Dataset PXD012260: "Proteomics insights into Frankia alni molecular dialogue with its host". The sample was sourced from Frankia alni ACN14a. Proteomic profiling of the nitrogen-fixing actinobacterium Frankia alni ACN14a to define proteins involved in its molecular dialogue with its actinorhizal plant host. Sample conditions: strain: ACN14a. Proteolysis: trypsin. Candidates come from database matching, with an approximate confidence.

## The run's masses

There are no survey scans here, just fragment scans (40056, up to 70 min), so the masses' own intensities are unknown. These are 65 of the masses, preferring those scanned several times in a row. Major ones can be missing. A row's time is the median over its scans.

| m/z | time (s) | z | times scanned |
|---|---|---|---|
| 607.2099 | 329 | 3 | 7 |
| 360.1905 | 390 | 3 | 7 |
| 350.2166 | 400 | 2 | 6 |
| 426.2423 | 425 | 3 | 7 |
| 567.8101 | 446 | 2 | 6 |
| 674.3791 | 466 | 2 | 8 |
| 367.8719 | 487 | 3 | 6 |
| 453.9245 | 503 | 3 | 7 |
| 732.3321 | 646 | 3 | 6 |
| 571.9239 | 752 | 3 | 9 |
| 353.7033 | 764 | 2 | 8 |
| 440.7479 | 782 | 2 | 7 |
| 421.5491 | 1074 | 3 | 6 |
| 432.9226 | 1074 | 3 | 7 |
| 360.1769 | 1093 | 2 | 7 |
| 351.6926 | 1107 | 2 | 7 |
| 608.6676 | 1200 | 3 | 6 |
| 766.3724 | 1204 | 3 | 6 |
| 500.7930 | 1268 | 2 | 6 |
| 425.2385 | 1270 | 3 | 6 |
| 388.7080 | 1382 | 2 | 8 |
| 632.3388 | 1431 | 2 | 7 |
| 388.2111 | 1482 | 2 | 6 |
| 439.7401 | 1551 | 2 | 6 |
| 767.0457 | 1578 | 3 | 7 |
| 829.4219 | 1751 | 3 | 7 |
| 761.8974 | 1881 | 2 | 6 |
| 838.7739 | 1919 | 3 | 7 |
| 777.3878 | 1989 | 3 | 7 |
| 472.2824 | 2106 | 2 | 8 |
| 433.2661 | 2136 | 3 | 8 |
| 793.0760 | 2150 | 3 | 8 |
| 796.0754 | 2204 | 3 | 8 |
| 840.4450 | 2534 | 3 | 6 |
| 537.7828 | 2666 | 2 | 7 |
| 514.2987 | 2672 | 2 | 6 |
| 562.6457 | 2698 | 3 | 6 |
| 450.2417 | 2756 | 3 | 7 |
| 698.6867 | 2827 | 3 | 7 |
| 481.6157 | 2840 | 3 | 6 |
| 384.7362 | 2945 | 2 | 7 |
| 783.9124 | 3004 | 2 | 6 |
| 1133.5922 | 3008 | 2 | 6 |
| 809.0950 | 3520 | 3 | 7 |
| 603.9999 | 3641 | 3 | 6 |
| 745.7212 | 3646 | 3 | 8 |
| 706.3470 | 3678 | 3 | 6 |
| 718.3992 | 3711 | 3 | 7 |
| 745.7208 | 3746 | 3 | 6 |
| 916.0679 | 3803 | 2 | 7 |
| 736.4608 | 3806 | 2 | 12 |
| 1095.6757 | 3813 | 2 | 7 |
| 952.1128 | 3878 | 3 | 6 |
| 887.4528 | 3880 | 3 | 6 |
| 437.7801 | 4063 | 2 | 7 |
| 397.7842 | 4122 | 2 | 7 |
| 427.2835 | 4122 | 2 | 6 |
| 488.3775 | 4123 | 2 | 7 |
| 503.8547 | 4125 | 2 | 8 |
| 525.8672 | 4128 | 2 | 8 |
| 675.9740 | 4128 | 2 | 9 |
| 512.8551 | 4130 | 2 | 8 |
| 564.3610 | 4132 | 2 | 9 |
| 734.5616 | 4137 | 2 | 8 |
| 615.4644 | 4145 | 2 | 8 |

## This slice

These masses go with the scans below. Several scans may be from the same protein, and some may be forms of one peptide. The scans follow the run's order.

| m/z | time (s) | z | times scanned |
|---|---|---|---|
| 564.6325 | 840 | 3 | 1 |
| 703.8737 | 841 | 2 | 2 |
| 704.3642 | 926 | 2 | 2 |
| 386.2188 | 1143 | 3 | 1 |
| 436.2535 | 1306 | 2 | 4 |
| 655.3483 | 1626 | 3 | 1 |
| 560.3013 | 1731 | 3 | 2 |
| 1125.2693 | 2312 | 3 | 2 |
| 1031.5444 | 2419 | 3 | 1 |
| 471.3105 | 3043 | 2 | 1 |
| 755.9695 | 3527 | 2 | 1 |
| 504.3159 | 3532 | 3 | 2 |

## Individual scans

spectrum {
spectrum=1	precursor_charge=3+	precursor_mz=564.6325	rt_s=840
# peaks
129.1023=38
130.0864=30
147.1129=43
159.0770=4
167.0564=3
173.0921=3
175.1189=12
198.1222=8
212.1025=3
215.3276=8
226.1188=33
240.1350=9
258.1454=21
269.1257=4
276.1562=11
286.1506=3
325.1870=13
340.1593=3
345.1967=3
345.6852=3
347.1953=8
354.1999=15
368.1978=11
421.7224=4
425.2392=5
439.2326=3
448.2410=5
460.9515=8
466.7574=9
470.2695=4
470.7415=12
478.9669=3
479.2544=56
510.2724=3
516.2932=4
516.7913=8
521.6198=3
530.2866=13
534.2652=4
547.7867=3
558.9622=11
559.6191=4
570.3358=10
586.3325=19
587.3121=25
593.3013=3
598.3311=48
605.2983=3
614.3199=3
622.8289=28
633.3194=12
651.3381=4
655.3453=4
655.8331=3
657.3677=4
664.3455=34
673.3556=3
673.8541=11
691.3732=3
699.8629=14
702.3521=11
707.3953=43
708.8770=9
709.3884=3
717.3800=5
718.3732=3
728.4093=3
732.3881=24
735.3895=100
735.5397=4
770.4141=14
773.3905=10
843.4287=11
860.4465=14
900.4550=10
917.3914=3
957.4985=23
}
ID: ERLAQHPQVNATAEK
Chance of being right: 0.99
Ion assignments:
y1-H2O: 129.10
y1-NH3: 130.09
y1: 147.11
internal AT: 173.09
internal PQ-CO: 198.12
internal PQ: 226.12
y2-H2O: 258.15
b2-NH3: 269.13
y2: 276.16
b2: 286.15
internal PQV: 325.19
y3: 347.20
b6^2: 368.20
y8-H2O^2: 421.72
internal PQVN: 439.23
y4: 448.24
b4: 470.27
y9-NH3^2: 470.74
y9^2: 479.25
y14^3: 521.62
b9^2: 530.29
y10^2: 547.79
precursor-NH3^3: 558.96
a5: 570.34
b10^2: 587.31
b5: 598.33
b11-NH3^2: 614.32
b11^2: 622.83
y6: 633.32
b12-H2O^2: 664.35
b12^2: 673.36
b13-H2O^2: 699.86
a6: 707.40
b13^2: 708.88
b6-H2O: 717.38
b6-NH3: 718.37
y7: 732.39
b6: 735.39
b14^2: 773.39
y8-NH3: 843.43
y8: 860.45
y9: 957.50

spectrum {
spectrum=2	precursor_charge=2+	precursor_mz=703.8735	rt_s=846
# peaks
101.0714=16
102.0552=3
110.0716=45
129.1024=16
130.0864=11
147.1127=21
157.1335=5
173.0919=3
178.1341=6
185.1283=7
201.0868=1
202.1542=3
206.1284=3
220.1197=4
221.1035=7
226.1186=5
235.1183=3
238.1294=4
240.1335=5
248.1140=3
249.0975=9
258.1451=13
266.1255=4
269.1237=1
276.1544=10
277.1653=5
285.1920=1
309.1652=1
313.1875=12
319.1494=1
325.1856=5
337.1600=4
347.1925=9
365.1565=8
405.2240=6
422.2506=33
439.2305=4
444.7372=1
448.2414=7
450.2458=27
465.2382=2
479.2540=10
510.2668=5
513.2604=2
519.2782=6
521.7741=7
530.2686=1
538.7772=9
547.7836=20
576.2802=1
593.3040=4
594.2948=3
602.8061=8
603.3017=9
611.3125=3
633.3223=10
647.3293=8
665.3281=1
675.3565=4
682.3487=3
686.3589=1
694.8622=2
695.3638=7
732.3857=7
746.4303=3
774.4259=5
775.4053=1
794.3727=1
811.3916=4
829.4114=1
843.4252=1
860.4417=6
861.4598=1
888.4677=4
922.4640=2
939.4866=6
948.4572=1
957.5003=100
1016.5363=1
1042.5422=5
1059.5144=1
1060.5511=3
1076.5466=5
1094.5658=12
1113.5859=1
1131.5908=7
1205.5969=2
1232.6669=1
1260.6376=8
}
Relative to scan 1, the neutral mass is about 285.14 Da lighter. Shared peaks include scan 1's y3, y4, y6, y7, y8, y9, y9^2 and y10^2. Shifted by that mass, divided by the ion's charge: that scan's b4 to 185.13 (b2 here), b5 to 313.19 (b3 here), b6 to 450.25 (b4 here), b10^2 to 444.74 (b8^2 here).
ID: LAQHPQVNATAEK
Chance of being right: 0.99
Ion assignments:
imm(Q): 101.07
imm(E): 102.06
imm(H): 110.07
y1-H2O: 129.10
y1-NH3: 130.09
y1: 147.11
a2: 157.13
internal AT: 173.09
b2: 185.13
internal AE: 201.09
internal PQ: 226.12
internal HP: 235.12
internal QH-CO: 238.13
y2-H2O: 258.15
internal QH: 266.13
y2: 276.15
a3: 285.19
b3: 313.19
internal PQV: 325.19
internal AQH: 337.16
y3: 347.19
a4: 422.25
internal PQVN: 439.23
b8^2: 444.74
y4: 448.24
b4: 450.25
y9^2: 479.25
internal PQVNA: 510.27
y5: 519.28
b10-H2O^2: 521.77
b5-NH3: 530.27
y10-H2O^2: 538.78
y10^2: 547.78
y11-H2O^2: 602.81
y11-NH3^2: 603.30
internal PQVNAT: 611.31
y6: 633.32
y12^2: 647.33
b6: 675.36
precursor-H2O^2: 694.86
precursor-NH3^2: 695.36
y7: 732.39
a7: 746.43
b7: 774.43
y8-NH3: 843.43
y8: 860.44
b8: 888.47
y9-H2O: 939.49
y9: 957.50
b10-H2O: 1042.54
b10: 1060.55
y10-H2O: 1076.55
y10: 1094.57
b11-H2O: 1113.59
b11: 1131.59
y11-NH3: 1205.60
b12: 1260.64

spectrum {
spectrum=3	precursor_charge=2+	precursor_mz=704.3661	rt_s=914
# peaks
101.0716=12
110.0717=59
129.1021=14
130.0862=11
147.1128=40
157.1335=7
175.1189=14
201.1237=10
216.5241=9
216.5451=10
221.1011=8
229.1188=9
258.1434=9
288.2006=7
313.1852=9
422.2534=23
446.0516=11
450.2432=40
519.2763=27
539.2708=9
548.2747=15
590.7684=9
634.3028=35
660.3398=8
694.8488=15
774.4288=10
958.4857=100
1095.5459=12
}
Against scan 2, this peptide measures about 0.99 Da heavier. Recurring here: scan 2's b3, b4, b7, y1 and y5. Moved by the same mass, divided by the ion's charge: that scan's y6 to 634.30, y9 to 958.49, y10 to 1095.55, y10^2 to 548.27.
ID: LAQHPQVN[Deamidated]ATAEK
Chance of being right: 0.90
Ion assignments:
imm(Q): 101.07
imm(H): 110.07
y1-H2O: 129.10
y1-NH3: 130.09
y1: 147.11
a2: 157.13
y2-H2O: 258.14
b3: 313.19
a4: 422.25
b4: 450.24
y5: 519.28
y10-H2O^2: 539.27
y10^2: 548.27
y6: 634.30
b7: 774.43
y9: 958.49
y10: 1095.55

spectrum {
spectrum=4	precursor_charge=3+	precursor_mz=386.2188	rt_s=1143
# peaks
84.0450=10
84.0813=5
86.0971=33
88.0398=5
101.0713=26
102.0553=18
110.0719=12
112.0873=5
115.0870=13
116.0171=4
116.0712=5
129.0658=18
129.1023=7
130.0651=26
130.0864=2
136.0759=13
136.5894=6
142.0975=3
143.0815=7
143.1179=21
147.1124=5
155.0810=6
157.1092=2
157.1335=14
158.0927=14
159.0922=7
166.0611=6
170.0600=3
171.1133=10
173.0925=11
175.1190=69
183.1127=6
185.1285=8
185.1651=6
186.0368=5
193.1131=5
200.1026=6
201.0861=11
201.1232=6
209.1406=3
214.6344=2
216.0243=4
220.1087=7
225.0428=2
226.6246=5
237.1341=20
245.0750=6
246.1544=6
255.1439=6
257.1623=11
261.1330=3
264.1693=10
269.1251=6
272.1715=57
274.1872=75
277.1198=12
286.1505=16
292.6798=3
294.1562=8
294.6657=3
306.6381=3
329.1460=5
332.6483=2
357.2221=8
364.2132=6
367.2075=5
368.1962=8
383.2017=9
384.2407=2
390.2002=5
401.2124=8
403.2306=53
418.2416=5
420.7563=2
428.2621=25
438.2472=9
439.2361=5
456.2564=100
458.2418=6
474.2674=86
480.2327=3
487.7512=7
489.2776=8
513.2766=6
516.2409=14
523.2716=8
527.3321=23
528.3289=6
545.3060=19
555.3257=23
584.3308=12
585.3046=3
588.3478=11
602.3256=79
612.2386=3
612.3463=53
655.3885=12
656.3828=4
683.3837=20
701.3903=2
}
ID: ERVAVGAAEVR
Chance of being right: 0.99
Ion assignments:
imm(E-H2O): 84.05
internal GA-CO: 101.07
a1: 102.06
imm(R-NH3): 112.09
internal AA-CO: 115.09
internal GA: 129.07
internal AA: 143.08
internal VA-CO: 143.12
y1-H2O: 157.11
y1-NH3: 158.09
internal VA: 171.11
internal AE-CO: 173.09
y1: 175.12
b3^2: 193.11
internal GAA: 200.10
internal AE: 201.09
y2-NH3: 257.16
b2-NH3: 269.13
y2: 274.19
b2: 286.15
internal GAAE: 329.15
a3: 357.22
b3-H2O: 367.21
b3-NH3: 368.20
y3: 403.23
a4: 428.26
b4-H2O: 438.25
b4: 456.26
y4: 474.27
a5: 527.33
y5: 545.31
b5: 555.33
y6-NH3: 585.30
y6: 602.33
b6: 612.35
a7: 655.39
b7: 683.38
y7: 701.39

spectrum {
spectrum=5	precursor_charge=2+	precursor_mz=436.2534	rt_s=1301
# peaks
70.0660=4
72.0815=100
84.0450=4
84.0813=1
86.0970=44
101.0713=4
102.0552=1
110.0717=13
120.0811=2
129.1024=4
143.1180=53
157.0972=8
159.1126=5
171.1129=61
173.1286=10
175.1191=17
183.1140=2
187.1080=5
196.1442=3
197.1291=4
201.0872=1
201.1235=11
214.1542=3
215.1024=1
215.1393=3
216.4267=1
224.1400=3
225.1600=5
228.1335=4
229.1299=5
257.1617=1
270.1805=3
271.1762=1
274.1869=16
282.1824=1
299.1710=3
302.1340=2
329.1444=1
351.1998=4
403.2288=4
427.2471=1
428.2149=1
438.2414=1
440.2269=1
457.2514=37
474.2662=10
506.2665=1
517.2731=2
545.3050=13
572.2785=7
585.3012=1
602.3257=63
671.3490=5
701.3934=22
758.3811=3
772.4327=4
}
Against scan 4, this peptide measures about 285.14 Da lighter. The peaks in common include scan 4's y1, y2, y3, y4, y5, y6 and y7. Shifted by that mass: scan 4's b4 to 171.11 (b2 here), b5 to 270.18 (b3 here).
ID: VAVGAAEVR
Chance of being right: 0.99
Ion assignments:
imm(V): 72.08
imm(E-H2O): 84.05
imm(E): 102.06
internal VG-CO: 129.10
a2: 143.12
internal VG: 157.10
b2: 171.11
y1: 175.12
internal AE: 201.09
internal AVG: 228.13
y2-NH3: 257.16
b3: 270.18
y2: 274.19
internal AVGA: 299.17
internal GAAE: 329.14
y7^2: 351.20
y3: 403.23
precursor-H2O^2: 427.25
y4: 474.27
y5: 545.31
y6-NH3: 585.30
y6: 602.33
y7: 701.39
y8: 772.43

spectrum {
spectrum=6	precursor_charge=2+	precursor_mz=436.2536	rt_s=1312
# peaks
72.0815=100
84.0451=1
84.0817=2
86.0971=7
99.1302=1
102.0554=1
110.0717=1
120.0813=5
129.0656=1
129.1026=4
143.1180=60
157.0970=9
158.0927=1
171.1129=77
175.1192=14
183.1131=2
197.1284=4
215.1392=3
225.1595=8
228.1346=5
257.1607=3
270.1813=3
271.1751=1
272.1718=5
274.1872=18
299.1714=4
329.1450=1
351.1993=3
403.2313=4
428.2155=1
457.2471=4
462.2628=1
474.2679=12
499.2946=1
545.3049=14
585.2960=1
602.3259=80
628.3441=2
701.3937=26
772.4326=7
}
The same precursor as scan 5 and at about the same time. Shared peaks include that scan's y2, y3, y4, y5, y6, y7, y7^2 and y8.
ID: VAVGAAEVR
Chance of being right: 0.99
Ion assignments:
imm(V): 72.08
imm(E-H2O): 84.05
imm(E): 102.06
internal GA: 129.07
internal VG-CO: 129.10
a2: 143.12
internal VG: 157.10
y1-NH3: 158.09
b2: 171.11
y1: 175.12
internal AVG: 228.13
y2-NH3: 257.16
b3: 270.18
y2: 274.19
internal AVGA: 299.17
internal GAAE: 329.15
y7^2: 351.20
y3: 403.23
y4: 474.27
y5: 545.30
y6-NH3: 585.30
y6: 602.33
y7: 701.39
y8: 772.43

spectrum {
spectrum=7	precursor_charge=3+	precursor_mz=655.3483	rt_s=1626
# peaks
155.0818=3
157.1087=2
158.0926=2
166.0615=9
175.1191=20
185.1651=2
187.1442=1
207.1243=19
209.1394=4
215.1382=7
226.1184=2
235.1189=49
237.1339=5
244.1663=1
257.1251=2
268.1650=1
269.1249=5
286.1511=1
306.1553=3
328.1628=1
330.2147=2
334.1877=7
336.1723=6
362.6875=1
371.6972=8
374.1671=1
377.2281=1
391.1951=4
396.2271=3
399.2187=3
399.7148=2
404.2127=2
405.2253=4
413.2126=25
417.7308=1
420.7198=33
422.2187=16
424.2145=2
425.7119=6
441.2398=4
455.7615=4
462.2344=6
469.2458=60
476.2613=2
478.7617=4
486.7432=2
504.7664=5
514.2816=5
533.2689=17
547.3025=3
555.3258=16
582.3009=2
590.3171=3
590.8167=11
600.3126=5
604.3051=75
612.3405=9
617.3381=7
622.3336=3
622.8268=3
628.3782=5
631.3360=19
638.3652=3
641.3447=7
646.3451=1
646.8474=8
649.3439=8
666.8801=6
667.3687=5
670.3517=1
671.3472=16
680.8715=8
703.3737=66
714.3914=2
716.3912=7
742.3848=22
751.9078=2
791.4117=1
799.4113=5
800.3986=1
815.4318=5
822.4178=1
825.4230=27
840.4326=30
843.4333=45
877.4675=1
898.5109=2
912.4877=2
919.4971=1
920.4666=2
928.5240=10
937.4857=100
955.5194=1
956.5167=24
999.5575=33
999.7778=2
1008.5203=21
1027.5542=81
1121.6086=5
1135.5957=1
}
ID: ERVSGAAATLAPHVAAASER
Chance of being right: 0.98
Ion assignments:
y1-H2O: 157.11
y1-NH3: 158.09
y1: 175.12
internal TL-CO: 187.14
internal PH-CO: 207.12
internal HV-CO: 209.14
internal TL: 215.14
internal PH: 235.12
internal HV: 237.13
b2-NH3: 269.12
b2: 286.15
internal APH: 306.16
internal PHV: 334.19
b8-H2O^2: 362.69
b8^2: 371.70
y3-NH3: 374.17
y3: 391.20
internal APHV: 405.23
b9-H2O^2: 413.21
y8^2: 420.72
b9^2: 422.22
y4: 462.23
y9^2: 469.25
internal PHVAA: 476.26
b10^2: 478.76
y10^2: 504.77
b11^2: 514.28
y5: 533.27
internal PHVAAA: 547.30
b6-H2O: 582.30
b6: 600.31
y6: 604.31
b13-H2O^2: 622.33
b13-NH3^2: 622.83
b13^2: 631.34
precursor-H2O^3: 649.34
b7: 671.35
b14^2: 680.87
y7: 703.37
a8: 714.39
b15^2: 716.39
b8: 742.38
b16^2: 751.91
a9: 815.43
y8-H2O: 822.42
b9-H2O: 825.42
y8: 840.43
b9: 843.43
y9-NH3: 920.47
a10: 928.52
y9: 937.49
b10: 956.52
a11: 999.56
y10: 1008.52
b11: 1027.55
y11: 1121.61

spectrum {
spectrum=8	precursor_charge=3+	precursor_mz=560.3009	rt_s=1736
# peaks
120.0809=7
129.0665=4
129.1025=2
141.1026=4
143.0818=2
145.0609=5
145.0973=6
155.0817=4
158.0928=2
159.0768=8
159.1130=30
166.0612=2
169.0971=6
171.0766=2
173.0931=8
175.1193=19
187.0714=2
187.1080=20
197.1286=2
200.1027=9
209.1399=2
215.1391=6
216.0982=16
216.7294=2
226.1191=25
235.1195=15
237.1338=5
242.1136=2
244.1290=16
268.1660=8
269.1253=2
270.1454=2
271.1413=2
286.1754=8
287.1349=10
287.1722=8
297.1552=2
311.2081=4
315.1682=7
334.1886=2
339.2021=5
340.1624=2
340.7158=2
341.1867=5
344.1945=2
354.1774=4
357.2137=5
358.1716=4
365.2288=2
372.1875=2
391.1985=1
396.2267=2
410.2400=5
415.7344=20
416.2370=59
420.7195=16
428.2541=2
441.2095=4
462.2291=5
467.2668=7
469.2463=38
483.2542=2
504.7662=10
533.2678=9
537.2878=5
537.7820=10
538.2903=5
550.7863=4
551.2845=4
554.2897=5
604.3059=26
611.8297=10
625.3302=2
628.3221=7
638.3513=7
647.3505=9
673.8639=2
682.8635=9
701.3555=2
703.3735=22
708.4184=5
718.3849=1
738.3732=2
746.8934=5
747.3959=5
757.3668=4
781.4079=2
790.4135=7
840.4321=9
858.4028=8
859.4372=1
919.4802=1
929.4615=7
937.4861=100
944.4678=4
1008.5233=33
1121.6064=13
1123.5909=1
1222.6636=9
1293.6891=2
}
Relative to scan 7, this peptide measures about 285.14 Da lighter. Recurring here: scan 7's y7, y8, y8^2, y9, y9^2, y10, y10^2 and y11. Shifted by that mass: scan 7's b6 to 315.17 (b4 here).
ID: VSGAAATLAPHVAAASER
Chance of being right: 0.99
Ion assignments:
internal GA: 129.07
internal AA: 143.08
internal SG: 145.06
internal AT-CO: 145.10
internal AT-H2O: 155.08
y1-NH3: 158.09
internal AS: 159.08
a2: 159.11
b2-H2O: 169.10
internal AT: 173.09
y1: 175.12
b2: 187.11
internal TL-H2O: 197.13
internal GAA: 200.10
internal HV-CO: 209.14
internal TL: 215.14
internal SGA: 216.10
b3-H2O: 226.12
internal PH: 235.12
internal HV: 237.13
b3: 244.13
internal ATL-H2O: 268.17
internal GAAA: 271.14
internal ATL: 286.18
y2-NH3: 287.13
a4: 287.17
b4-H2O: 297.16
b4: 315.17
internal PHV: 334.19
internal AATL: 357.21
y3: 391.20
y8^2: 420.72
y4: 462.23
y9^2: 469.25
y10^2: 504.77
y5: 533.27
y6: 604.31
y12^2: 611.83
y13-H2O^2: 638.35
y13^2: 647.35
y14-H2O^2: 673.86
y14^2: 682.86
y7: 703.37
y15^2: 718.38
y16^2: 746.89
y16^2+i: 747.40
y17-H2O^2: 781.41
y17^2: 790.41
y8: 840.43
y9-H2O: 919.48
y9: 937.49
y10: 1008.52
y11: 1121.61
y12: 1222.66
y13: 1293.69

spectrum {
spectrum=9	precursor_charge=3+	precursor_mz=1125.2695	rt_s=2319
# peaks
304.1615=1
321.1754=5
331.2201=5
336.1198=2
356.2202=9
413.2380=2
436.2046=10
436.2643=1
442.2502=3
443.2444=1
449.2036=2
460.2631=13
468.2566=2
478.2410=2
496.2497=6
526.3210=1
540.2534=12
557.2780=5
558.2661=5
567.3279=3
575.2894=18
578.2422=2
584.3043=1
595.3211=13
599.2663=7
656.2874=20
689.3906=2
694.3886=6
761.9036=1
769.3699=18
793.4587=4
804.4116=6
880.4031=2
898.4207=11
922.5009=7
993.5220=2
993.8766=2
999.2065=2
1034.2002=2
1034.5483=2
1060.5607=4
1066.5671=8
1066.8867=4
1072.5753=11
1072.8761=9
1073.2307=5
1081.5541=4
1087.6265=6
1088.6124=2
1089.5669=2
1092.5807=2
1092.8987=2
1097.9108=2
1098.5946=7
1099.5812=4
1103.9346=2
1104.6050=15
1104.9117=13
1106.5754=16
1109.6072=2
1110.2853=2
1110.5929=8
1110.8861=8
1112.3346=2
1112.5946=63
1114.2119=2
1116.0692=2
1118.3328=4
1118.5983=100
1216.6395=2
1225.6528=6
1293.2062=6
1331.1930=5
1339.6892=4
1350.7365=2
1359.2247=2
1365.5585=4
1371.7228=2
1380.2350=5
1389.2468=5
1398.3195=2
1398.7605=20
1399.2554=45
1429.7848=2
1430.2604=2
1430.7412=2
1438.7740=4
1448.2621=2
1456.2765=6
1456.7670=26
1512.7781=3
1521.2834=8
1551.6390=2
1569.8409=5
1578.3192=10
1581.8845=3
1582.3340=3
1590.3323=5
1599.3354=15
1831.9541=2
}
ID: not identified

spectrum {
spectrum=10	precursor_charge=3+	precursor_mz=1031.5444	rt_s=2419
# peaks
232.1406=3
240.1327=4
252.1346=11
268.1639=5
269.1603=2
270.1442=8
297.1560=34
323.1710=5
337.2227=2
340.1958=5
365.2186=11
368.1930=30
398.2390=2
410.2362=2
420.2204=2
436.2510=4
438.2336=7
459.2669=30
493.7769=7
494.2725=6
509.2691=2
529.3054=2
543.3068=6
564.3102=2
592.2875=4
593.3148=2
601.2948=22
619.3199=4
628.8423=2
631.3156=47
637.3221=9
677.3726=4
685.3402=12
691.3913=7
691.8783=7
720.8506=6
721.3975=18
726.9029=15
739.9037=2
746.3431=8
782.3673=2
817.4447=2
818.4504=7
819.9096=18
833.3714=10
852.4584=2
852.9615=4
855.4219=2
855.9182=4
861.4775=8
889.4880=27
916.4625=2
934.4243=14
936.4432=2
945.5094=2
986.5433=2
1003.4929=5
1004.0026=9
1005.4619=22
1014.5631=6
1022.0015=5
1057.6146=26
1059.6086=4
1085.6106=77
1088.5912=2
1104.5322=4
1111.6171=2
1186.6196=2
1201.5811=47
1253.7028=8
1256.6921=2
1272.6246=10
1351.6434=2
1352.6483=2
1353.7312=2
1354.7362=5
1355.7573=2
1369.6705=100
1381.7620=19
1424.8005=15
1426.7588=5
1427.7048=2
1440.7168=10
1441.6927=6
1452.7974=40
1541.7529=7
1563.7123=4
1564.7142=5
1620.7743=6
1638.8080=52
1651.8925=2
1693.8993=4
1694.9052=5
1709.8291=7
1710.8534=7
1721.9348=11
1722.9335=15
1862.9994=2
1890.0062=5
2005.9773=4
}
ID: no confident match

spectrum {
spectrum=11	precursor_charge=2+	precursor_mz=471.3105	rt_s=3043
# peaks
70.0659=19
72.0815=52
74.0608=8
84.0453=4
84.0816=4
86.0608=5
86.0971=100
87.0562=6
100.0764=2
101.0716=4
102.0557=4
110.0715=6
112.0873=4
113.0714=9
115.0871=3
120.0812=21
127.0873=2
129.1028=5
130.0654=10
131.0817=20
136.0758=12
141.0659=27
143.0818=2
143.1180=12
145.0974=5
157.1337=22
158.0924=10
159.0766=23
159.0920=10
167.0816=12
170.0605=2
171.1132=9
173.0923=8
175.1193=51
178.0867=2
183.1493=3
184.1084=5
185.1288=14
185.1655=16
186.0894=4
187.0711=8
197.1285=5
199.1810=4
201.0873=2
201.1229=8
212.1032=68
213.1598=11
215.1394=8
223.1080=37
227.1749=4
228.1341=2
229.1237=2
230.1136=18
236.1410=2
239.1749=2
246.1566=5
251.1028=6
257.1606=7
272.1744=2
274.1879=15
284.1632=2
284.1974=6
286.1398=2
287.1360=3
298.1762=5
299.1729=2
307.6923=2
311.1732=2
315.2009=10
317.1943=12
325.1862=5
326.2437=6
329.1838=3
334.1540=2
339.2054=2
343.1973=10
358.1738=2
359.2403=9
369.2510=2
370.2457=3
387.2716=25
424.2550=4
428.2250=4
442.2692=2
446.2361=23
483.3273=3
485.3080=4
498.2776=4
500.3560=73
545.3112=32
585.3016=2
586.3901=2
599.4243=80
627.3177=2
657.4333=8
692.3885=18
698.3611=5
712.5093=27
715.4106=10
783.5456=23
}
ID: GTALVLLVR
Chance of being right: 0.99
Ion assignments:
imm(V): 72.08
imm(T): 74.06
imm(L/I): 86.10
imm(R-NH3): 112.09
a2: 131.08
b2-H2O: 141.07
internal TA-CO: 145.10
internal AL-CO: 157.13
y1-NH3: 158.09
b2: 159.08
internal TA: 173.09
y1: 175.12
internal AL: 185.13
internal LV-CO: 185.17
internal LL-CO: 199.18
b3-H2O: 212.10
internal LV: 213.16
internal LL: 227.17
b3: 230.11
y2-NH3: 257.16
y2: 274.19
internal ALV: 284.20
a4: 315.20
b4-H2O: 325.19
internal LVL: 326.24
b4: 343.20
y3-NH3: 370.25
y3: 387.27
b5-H2O: 424.26
b5: 442.27
y4-NH3: 483.33
y4: 500.36
y5: 599.42
y6: 712.51
y7: 783.55

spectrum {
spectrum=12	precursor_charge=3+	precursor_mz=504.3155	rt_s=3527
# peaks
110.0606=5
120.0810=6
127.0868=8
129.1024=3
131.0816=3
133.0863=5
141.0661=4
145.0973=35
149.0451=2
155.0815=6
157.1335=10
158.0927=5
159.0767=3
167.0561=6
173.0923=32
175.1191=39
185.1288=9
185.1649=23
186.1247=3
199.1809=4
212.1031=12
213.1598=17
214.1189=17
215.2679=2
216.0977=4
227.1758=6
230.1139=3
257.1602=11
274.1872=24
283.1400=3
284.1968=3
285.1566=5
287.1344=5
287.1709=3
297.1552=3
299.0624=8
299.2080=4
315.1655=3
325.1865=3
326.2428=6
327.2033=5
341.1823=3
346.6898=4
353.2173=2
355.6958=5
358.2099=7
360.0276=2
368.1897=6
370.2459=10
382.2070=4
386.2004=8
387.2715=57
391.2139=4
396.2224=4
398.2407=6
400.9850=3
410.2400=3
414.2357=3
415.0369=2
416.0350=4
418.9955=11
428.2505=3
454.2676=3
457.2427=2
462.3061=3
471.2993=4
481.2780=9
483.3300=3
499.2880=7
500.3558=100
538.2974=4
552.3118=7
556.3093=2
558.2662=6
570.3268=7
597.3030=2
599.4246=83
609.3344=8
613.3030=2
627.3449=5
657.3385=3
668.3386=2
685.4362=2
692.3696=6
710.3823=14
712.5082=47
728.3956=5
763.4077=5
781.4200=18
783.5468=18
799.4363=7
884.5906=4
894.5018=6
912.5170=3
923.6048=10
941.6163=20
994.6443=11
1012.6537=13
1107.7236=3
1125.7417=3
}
Against scan 11, this peptide measures about 569.32 Da heavier. Recurring here: scan 11's y1, y2, y3, y4, y5, y6 and y7. Shifted by that mass: scan 11's b2 to 728.40 (b9 here), b3 to 799.44 (b10 here), b4 to 912.52 (b11 here).
ID: ATGGVLAGTALVLLVR
Chance of being right: 0.99
Ion assignments:
internal TG-CO: 131.08
internal TG-H2O: 141.07
a2: 145.10
b2-H2O: 155.08
internal LA-CO: 157.13
y1-NH3: 158.09
internal TG: 159.08
b2: 173.09
y1: 175.12
internal LA: 185.13
internal VL-CO: 185.16
internal LL-CO: 199.18
b3-H2O: 212.10
internal VL: 213.16
internal GGV: 214.12
internal TGG: 216.10
internal LL: 227.18
b3: 230.11
y2-NH3: 257.16
y2: 274.19
internal VLA: 284.20
b4: 287.13
internal TGGV: 315.17
internal LVL: 326.24
internal GGVL: 327.20
a5: 358.21
b5-H2O: 368.19
y3-NH3: 370.25
b5: 386.20
y3: 387.27
y9-H2O^2: 462.31
b6-H2O: 481.28
y4-NH3: 483.33
b6: 499.29
y4: 500.36
b7-H2O: 552.31
b7: 570.33
y5: 599.42
b8-H2O: 609.33
b8: 627.34
b9-H2O: 710.38
y6: 712.51
b9: 728.40
b10-H2O: 781.42
y7: 783.55
b10: 799.44
y8: 884.59
b11-H2O: 894.50
b11: 912.52
y9-H2O: 923.60
y9: 941.62
y10-H2O: 994.64
y10: 1012.65
y11-H2O: 1107.72
y11: 1125.74

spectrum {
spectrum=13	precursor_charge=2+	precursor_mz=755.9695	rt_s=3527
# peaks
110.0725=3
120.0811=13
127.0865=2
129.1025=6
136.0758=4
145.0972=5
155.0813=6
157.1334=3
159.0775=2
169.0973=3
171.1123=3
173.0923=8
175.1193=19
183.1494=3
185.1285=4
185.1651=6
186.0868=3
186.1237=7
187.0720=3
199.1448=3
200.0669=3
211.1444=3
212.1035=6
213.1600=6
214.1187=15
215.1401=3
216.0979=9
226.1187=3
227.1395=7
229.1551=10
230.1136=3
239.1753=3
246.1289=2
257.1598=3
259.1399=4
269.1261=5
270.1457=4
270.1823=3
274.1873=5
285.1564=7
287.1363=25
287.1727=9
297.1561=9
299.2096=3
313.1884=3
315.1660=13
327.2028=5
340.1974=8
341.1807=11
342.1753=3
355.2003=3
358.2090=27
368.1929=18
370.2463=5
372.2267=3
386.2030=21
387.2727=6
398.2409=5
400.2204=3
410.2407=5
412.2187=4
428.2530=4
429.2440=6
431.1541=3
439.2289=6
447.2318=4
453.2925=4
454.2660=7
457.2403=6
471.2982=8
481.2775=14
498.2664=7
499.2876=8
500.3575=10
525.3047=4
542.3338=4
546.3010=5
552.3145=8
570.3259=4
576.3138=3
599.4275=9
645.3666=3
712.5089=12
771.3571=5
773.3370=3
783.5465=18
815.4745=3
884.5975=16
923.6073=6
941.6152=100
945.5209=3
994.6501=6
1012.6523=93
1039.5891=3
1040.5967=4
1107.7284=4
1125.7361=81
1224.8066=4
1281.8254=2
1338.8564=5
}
The same neutral mass as scan 12, at another charge and at about the same time. Shared peaks include scan 12's y4, y5, y6, y7, y8, y9, y10 and y11.
ID: ATGGVLAGTALVLLVR
Chance of being right: 0.99
Ion assignments:
a2: 145.10
b2-H2O: 155.08
internal LA-CO: 157.13
internal TG: 159.08
b2: 173.09
y1: 175.12
internal LA: 185.13
internal VL-CO: 185.17
b3-H2O: 212.10
internal VL: 213.16
internal GGV: 214.12
internal TGG: 216.10
b3: 230.11
y2-NH3: 257.16
a4: 259.14
b4-H2O: 269.13
internal GVL: 270.18
y2: 274.19
b4: 287.14
internal TGGV: 315.17
internal GGVL: 327.20
a5: 358.21
b5-H2O: 368.19
y3-NH3: 370.25
b5: 386.20
y3: 387.27
b6-H2O: 481.28
b6: 499.29
y4: 500.36
a7: 542.33
b7-H2O: 552.31
b7: 570.33
y5: 599.43
y6: 712.51
y7: 783.55
y8: 884.60
y9-H2O: 923.61
y9: 941.62
y10-H2O: 994.65
y10: 1012.65
y11-H2O: 1107.73
y11: 1125.74
y12: 1224.81
y13: 1281.83
y14: 1338.86

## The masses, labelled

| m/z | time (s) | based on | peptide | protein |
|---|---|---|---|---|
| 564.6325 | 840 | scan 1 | ERLAQHPQVNATAEK | Uncharacterized protein (Q0RTQ8) |
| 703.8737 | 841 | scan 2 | LAQHPQVNATAEK | Uncharacterized protein (Q0RTQ8) |
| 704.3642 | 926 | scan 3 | LAQHPQVN[Deamidated]ATAEK | Uncharacterized protein (Q0RTQ8) |
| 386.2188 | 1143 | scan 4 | ERVAVGAAEVR | Uncharacterized protein (Q0RTQ8) |
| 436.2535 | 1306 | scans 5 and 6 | VAVGAAEVR | Uncharacterized protein (Q0RTQ8) |
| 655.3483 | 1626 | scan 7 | ERVSGAAATLAPHVAAASER | Uncharacterized protein (Q0RTQ8) |
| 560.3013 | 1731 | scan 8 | VSGAAATLAPHVAAASER | Uncharacterized protein (Q0RTQ8) |
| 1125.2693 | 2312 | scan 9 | unknown | - |
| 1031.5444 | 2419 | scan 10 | unknown | - |
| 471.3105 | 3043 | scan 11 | GTALVLLVR | Uncharacterized protein (Q0RTQ8) |
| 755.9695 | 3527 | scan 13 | ATGGVLAGTALVLLVR | Uncharacterized protein (Q0RTQ8) |
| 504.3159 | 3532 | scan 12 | ATGGVLAGTALVLLVR | Uncharacterized protein (Q0RTQ8) |

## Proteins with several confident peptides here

- Scans 1, 2, 3, 4, 5, 6, 7, 8, 11, 12 and 13: 8 peptides of Uncharacterized protein (FRAAL0364, Q0RTQ8). These scans cover residues 86-116, 158-172 and 194-209 of its 220 residues.